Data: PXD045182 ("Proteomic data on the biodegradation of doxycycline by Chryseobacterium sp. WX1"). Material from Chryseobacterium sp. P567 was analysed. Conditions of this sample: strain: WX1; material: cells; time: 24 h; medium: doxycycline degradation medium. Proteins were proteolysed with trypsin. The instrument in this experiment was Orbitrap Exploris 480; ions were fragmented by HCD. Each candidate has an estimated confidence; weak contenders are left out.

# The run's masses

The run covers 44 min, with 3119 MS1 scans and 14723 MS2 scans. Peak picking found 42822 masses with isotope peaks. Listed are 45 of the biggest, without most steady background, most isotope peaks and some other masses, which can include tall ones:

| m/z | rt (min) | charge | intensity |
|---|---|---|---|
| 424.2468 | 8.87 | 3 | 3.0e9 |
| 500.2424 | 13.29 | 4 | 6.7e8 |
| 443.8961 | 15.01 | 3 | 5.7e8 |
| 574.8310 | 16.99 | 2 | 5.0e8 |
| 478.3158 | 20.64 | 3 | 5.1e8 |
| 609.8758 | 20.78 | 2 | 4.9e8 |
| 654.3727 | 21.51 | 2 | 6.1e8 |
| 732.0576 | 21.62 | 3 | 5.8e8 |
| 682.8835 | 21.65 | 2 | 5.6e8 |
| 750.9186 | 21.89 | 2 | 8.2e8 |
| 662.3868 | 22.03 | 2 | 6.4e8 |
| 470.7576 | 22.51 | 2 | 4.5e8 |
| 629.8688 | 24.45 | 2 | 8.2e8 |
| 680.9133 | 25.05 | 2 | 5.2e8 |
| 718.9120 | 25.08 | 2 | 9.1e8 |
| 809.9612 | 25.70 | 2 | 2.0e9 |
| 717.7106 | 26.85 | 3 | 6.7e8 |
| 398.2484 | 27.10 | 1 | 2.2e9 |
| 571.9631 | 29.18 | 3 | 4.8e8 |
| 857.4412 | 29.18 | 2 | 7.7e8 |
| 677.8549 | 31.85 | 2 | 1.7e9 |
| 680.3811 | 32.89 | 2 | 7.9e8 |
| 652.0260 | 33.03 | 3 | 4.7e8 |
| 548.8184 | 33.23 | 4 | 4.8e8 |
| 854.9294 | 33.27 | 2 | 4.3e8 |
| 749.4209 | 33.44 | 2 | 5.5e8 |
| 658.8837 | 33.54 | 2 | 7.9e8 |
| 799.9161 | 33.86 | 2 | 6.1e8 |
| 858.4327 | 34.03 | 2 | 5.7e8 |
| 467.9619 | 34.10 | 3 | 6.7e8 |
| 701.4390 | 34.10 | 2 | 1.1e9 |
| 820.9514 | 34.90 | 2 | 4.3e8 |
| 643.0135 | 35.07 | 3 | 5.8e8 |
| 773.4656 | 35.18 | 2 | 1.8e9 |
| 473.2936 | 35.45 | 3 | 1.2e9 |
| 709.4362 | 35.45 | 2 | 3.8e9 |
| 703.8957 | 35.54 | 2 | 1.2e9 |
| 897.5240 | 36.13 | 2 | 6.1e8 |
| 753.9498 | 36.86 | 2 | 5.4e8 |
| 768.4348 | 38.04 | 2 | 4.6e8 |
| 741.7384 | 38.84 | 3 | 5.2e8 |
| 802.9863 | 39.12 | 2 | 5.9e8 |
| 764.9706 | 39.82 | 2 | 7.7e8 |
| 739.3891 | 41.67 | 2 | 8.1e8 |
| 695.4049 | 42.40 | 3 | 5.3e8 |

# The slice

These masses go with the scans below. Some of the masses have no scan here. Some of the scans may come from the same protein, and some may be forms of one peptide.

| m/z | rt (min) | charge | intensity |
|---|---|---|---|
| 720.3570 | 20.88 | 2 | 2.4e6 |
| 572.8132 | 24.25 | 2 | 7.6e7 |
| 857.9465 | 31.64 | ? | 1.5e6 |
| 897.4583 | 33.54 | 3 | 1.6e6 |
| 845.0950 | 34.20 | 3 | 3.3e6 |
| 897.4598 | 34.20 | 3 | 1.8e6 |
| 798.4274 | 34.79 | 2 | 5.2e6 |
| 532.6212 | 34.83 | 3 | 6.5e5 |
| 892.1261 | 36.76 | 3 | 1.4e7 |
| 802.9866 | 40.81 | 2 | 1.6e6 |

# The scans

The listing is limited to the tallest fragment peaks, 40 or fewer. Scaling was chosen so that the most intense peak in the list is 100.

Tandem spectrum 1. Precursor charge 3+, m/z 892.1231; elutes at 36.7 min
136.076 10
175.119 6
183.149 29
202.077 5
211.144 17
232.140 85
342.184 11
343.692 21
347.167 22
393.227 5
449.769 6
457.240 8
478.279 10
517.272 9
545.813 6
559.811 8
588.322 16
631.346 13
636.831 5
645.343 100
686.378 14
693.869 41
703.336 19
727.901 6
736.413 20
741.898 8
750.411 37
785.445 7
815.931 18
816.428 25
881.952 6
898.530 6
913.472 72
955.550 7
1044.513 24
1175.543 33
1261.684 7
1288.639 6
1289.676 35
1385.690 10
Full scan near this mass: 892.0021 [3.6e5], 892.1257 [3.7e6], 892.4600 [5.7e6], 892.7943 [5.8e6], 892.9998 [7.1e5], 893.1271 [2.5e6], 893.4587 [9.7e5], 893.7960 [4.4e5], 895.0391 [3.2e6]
Top hit: (tmt)-RGQDVIGYGNPIMMPIGEAVN(deam)GR
Estimated confidence: almost certain
From: ATP synthase subunit beta (atpD, A0A411DN17, Chryseobacterium indologenes)
Peak annotations:
* 136.076 = Imm-Y
* 175.119 = y1
* 183.149 = int(PI-CO)
* 211.144 = int(PI)
* 232.140 = y2
* 342.184 = int(PIM)
* 343.692 = b4(2+)
* 347.167 = y3
* 393.227 = b5(2+)
* 449.769 = b6(2+)
* 457.240 = y9(2+)
* 478.279 = b7(2+)
* 517.272 = y5
* 559.811 = b8(2+)
* 588.322 = b9(2+)
* 636.831 = b10-NH3(2+)
* 645.343 = b10(2+)
* 686.378 = b4
* 693.869 = b11(2+)
* 703.336 = y7
* 741.898 = b12-NH3(2+)
* 750.411 = b12(2+)
* 785.445 = b5
* 815.931 = b13(2+)
* 816.428 = b13(2+)+i
* 898.530 = b6
* 913.472 = y9
* 955.550 = b7
* 1044.513 = y10
* 1175.543 = y11
* 1261.684 = a10
* 1288.639 = y12
* 1289.676 = b10
* 1385.690 = y13

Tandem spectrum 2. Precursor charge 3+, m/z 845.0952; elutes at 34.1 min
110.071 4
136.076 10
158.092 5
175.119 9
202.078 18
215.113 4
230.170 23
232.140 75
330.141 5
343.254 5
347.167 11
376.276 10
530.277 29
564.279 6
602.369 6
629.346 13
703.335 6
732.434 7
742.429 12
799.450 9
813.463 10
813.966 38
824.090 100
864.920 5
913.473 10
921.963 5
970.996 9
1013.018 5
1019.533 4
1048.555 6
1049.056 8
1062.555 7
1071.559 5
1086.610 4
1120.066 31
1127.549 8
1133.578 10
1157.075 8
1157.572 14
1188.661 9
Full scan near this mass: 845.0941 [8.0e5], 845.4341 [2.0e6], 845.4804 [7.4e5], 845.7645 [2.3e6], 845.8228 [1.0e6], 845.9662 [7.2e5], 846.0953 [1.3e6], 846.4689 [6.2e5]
Top hit: (tmt)-GQDVIGYGNPIMM(ox)PIGEAVNGR
Estimated confidence: about even
Could also be: (tmt)-GQDVIGYGNPIM(ox)MPIGEAVNGR (less likely)
Positional isomers that this scan does not fully resolve.
From: ATP synthase subunit beta (atpD, A0A411DN17, Chryseobacterium indologenes)
Peak annotations, assuming the first:
* 136.076 = Imm-Y
* 158.092 = y1-NH3
* 175.119 = y1
* 215.113 = y2-NH3
* 230.170 = cleaved tag
* 232.140 = y2
* 530.277 = b3
* 629.346 = b4
* 742.429 = b5
* 799.450 = b6
* 1019.533 = b8
* 1133.578 = b9

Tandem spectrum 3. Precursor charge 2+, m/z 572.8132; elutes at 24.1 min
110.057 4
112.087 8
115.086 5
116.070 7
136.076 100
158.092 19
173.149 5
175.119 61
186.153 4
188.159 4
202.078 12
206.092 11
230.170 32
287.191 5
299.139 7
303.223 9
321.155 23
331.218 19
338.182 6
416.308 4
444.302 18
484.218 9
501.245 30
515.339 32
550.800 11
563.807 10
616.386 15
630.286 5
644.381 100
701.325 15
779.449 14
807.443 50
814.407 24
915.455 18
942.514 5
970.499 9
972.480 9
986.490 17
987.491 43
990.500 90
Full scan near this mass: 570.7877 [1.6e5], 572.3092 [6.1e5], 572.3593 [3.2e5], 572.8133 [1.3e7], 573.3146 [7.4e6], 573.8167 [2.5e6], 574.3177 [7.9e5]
Top hit: (tmt)-TLAEYYR
Estimated confidence: almost certain
From: ATP synthase subunit beta (atpD, A0A411DN17, Chryseobacterium indologenes)
Peak annotations:
* 112.087 = Imm-R-NH3
* 136.076 = Imm-Y
* 158.092 = y1-NH3
* 175.119 = y1
* 230.170 = cleaved tag
* 303.223 = a1
* 321.155 = y2-NH3
* 331.218 = b1
* 338.182 = y2
* 416.308 = a2
* 444.302 = b2
* 484.218 = y3-NH3
* 501.245 = y3
* 515.339 = b3
* 563.807 = parent-H2O(2+)
* 616.386 = a4
* 630.286 = y4
* 644.381 = b4
* 701.325 = y5
* 779.449 = a5
* 807.443 = b5
* 814.407 = y6
* 942.514 = a6
* 970.499 = b6

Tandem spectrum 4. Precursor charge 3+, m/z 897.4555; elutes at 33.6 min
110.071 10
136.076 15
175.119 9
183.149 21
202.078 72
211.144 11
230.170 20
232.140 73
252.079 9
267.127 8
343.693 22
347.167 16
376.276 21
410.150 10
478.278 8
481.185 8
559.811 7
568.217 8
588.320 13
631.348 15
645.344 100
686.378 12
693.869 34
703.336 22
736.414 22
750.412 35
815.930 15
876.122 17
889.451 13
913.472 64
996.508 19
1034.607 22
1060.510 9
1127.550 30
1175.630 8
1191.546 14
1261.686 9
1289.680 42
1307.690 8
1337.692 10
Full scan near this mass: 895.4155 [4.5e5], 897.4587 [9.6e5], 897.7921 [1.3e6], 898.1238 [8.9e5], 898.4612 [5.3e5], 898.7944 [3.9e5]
Relative to scan 1, this peptide measures about 16.00 Da heavier. Recurring here: that scan's b11(2+), b12(2+), b13(2+), y1, y2, y3, y7 and y9. Moved by the same mass: scan 1's y10 to 1060.510, y11 to 1191.546.
Top hit: (tmt)-RGQDVIGYGNPIMM(ox)PIGEAVN(deam)GR
Estimated confidence: almost certain
From: ATP synthase subunit beta (atpD, A0A411DN17, Chryseobacterium indologenes)
Peak annotations:
* 136.076 = Imm-Y
* 175.119 = y1
* 183.149 = int(PI-CO)
* 211.144 = int(PI)
* 230.170 = cleaved tag
* 232.140 = y2
* 343.693 = b4(2+)
* 347.167 = y3
* 478.278 = b7(2+)
* 559.811 = b8(2+)
* 588.320 = b9(2+)
* 645.344 = b10(2+)
* 686.378 = b4
* 693.869 = b11(2+)
* 703.336 = y7
* 750.412 = b12(2+)
* 815.930 = b13(2+)
* 876.122 = parent-CH4SO(3+)
* 889.451 = b14(2+)
* 913.472 = y9
* 996.508 = y10-CH4SO
* 1060.510 = y10
* 1127.550 = y11-CH4SO
* 1175.630 = b9
* 1191.546 = y11
* 1261.686 = a10
* 1289.680 = b10
* 1337.692 = y13-CH4SO

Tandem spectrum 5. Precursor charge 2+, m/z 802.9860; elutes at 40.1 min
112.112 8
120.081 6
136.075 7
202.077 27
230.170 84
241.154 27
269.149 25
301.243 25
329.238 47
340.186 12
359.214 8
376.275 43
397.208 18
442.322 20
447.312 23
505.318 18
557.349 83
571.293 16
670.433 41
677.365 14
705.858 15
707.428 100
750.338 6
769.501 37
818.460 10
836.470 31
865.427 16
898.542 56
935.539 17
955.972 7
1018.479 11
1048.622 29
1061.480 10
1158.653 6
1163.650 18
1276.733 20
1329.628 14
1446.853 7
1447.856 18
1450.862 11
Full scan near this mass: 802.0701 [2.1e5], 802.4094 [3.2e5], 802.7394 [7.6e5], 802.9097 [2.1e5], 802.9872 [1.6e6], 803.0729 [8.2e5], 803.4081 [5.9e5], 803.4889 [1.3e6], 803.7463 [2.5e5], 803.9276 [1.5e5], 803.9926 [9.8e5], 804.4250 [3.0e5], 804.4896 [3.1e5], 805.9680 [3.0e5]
Top hit: (tmt)-VIDLVEPYAK(tmt)
Estimated confidence: almost certain
From: ATP synthase subunit beta (atpD, A0A411DN17, Chryseobacterium indologenes)
Peak annotations:
* 136.075 = Imm-Y
* 230.170 = cleaved tag
* 301.243 = a1
* 329.238 = b1
* 376.275 = y1
* 442.322 = b2
* 447.312 = y2
* 557.349 = b3
* 670.433 = b4
* 707.428 = y4
* 769.501 = b5
* 818.460 = y5-H2O
* 836.470 = y5
* 898.542 = b6
* 935.539 = y6
* 1048.622 = y7
* 1158.653 = b8
* 1163.650 = y8
* 1276.733 = y9

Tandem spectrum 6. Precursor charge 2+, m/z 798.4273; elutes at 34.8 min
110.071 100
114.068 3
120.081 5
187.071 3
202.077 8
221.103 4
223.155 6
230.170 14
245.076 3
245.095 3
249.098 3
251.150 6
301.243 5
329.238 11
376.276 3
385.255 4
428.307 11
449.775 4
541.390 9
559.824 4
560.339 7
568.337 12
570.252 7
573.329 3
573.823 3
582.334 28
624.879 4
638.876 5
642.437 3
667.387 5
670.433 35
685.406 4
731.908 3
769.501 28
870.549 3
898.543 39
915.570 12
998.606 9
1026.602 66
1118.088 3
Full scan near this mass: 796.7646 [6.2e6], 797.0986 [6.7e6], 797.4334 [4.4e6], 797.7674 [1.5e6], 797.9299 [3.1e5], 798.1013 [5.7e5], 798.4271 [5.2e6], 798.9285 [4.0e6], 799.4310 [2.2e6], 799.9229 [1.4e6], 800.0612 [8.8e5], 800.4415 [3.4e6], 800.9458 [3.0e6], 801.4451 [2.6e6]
Top hit: (tmt)-VVLEVEQHIGED
Estimated confidence: almost certain
From: ATP synthase subunit beta (atpD, A0A411DN17, Chryseobacterium indologenes)
Peak annotations:
* 110.071 = Imm-H
* 187.071 = int(GE)
* 223.155 = int(HI-CO)
* 230.170 = cleaved tag
* 245.076 = y2-H2O
* 251.150 = int(HI)
* 301.243 = a1
* 329.238 = b1
* 428.307 = b2
* 541.390 = b3
* 570.252 = y5
* 573.329 = b8-H2O(2+)
* 573.823 = b8-NH3(2+)
* 582.334 = b8(2+)
* 638.876 = b9(2+)
* 642.437 = a4
* 667.387 = b10(2+)
* 670.433 = b4
* 731.908 = b11(2+)
* 769.501 = b5
* 870.549 = a6
* 898.543 = b6
* 998.606 = a7
* 1026.602 = b7

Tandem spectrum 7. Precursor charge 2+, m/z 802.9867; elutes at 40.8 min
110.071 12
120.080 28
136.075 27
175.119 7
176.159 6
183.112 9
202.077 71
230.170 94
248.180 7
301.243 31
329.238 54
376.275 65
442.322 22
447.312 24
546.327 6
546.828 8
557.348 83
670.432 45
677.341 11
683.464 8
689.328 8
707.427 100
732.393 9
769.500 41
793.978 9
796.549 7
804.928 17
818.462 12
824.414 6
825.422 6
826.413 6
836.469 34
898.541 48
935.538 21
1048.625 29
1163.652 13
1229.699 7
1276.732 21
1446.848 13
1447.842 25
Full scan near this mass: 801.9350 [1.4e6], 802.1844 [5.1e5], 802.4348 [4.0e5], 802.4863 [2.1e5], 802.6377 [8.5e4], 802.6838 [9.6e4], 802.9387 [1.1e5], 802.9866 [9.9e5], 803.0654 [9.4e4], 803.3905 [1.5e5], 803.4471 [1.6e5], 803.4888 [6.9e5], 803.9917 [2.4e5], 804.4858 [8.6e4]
Same precursor as scan 5. Shared peaks include that scan's y1, y2, y4, y5, y6, y7, y8 and y9.
Top hit: (tmt)-VIDLVEPYAK(tmt)
Estimated confidence: almost certain
From: ATP synthase subunit beta (atpD, A0A411DN17, Chryseobacterium indologenes)
Peak annotations:
* 136.075 = Imm-Y
* 230.170 = cleaved tag
* 301.243 = a1
* 329.238 = b1
* 376.275 = y1
* 442.322 = b2
* 447.312 = y2
* 557.348 = b3
* 670.432 = b4
* 707.427 = y4
* 769.500 = b5
* 793.978 = parent-H2O(2+)
* 818.462 = y5-H2O
* 836.469 = y5
* 898.541 = b6
* 935.538 = y6
* 1048.625 = y7
* 1163.652 = y8
* 1229.699 = b9
* 1276.732 = y9

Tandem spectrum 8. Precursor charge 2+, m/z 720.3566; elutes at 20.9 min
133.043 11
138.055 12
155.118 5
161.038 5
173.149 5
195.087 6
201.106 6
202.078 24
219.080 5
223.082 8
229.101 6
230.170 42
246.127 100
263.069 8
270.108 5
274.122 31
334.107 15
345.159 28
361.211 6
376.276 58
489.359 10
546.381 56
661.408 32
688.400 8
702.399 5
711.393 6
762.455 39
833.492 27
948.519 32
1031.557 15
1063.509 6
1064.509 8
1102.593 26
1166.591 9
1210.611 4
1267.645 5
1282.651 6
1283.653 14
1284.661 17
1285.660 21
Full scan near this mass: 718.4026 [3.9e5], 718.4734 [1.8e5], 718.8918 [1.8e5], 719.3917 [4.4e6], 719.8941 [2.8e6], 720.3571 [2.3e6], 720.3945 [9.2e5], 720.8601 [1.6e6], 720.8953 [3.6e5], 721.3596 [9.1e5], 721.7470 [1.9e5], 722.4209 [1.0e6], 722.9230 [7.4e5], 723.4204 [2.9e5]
Top hit: C(cam)IAM(ox)DATDGLK(tmt)
Estimated confidence: almost certain
From: ATP synthase subunit beta (atpD, A0A411DN17, Chryseobacterium indologenes)
Peak annotations:
* 133.043 = a1
* 219.080 = int(AM(ox))
* 230.170 = cleaved tag
* 246.127 = a2
* 263.069 = int(M(ox)D)
* 274.122 = b2
* 334.107 = int(AM(ox)D)
* 345.159 = b3
* 376.276 = y1
* 489.359 = y2
* 546.381 = y3
* 661.408 = y4
* 762.455 = y5
* 833.492 = y6
* 948.519 = y7
* 1031.557 = y8-CH4SO
* 1102.593 = y9-CH4SO
* 1166.591 = y9

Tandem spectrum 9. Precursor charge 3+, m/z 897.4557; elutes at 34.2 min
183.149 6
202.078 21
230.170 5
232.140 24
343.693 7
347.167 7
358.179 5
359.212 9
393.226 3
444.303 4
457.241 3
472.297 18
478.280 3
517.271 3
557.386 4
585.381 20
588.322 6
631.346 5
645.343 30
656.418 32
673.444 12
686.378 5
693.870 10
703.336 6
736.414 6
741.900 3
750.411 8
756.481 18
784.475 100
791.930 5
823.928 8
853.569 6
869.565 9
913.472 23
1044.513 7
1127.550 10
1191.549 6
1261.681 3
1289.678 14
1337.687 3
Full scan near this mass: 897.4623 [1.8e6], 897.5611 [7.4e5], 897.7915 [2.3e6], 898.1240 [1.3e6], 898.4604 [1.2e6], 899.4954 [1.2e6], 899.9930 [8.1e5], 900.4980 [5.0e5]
Same precursor as scan 4. A modification may sit on another residue here, which would move the fragments between the two sites. Shared peaks include that scan's b10(2+), b11(2+), b12(2+), y2, y3, y7, y9 and y11.
Top hit: (tmt)-RGQDVIGYGNPIM(ox)MPIGEAVN(deam)GR
Estimated confidence: almost certain
From: ATP synthase subunit beta (atpD, A0A411DN17, Chryseobacterium indologenes)
Peak annotations:
* 230.170 = cleaved tag
* 232.140 = y2
* 343.693 = b4(2+)
* 347.167 = y3
* 358.179 = int(PIM(ox))
* 393.226 = b5(2+)
* 457.241 = y9(2+)
* 478.280 = b7(2+)
* 517.271 = y5
* 588.322 = b9(2+)
* 645.343 = b10(2+)
* 686.378 = b4
* 693.870 = b11(2+)
* 703.336 = y7
* 741.900 = b12-NH3(2+)
* 750.411 = b12(2+)
* 823.928 = b13(2+)
* 913.472 = y9
* 1044.513 = y10
* 1127.550 = y11-CH4SO
* 1191.549 = y11
* 1261.681 = a10
* 1289.678 = b10
* 1337.687 = y13-CH4SO

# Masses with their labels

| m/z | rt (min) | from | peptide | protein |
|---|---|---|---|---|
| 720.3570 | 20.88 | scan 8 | C(cam)IAM(ox)DATDGLK(tmt) | atpD |
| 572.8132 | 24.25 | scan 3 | (tmt)-TLAEYYR | atpD |
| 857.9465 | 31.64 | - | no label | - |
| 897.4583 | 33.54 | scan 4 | (tmt)-RGQDVIGYGNPIMM(ox)PIGEAVN(deam)GR | atpD |
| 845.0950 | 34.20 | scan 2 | (tmt)-GQDVIGYGNPIMM(ox)PIGEAVNGR (site uncertain) | atpD |
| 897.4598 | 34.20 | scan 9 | (tmt)-RGQDVIGYGNPIM(ox)MPIGEAVN(deam)GR | atpD |
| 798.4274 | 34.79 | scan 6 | (tmt)-VVLEVEQHIGED | atpD |
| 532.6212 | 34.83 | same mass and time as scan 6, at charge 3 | (tmt)-VVLEVEQHIGED | atpD |
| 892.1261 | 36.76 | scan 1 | (tmt)-RGQDVIGYGNPIMMPIGEAVN(deam)GR | atpD |
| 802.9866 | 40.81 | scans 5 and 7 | (tmt)-VIDLVEPYAK(tmt) | atpD |

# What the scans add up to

- Scans 1, 2, 3, 4, 5, 6, 7, 8 and 9: 6 peptides of ATP synthase subunit beta (atpD, A0A411DN17, Chryseobacterium indologenes). These scans cover residues 44-55, 59-92, 138-147 and 258-264 of its 502 residues.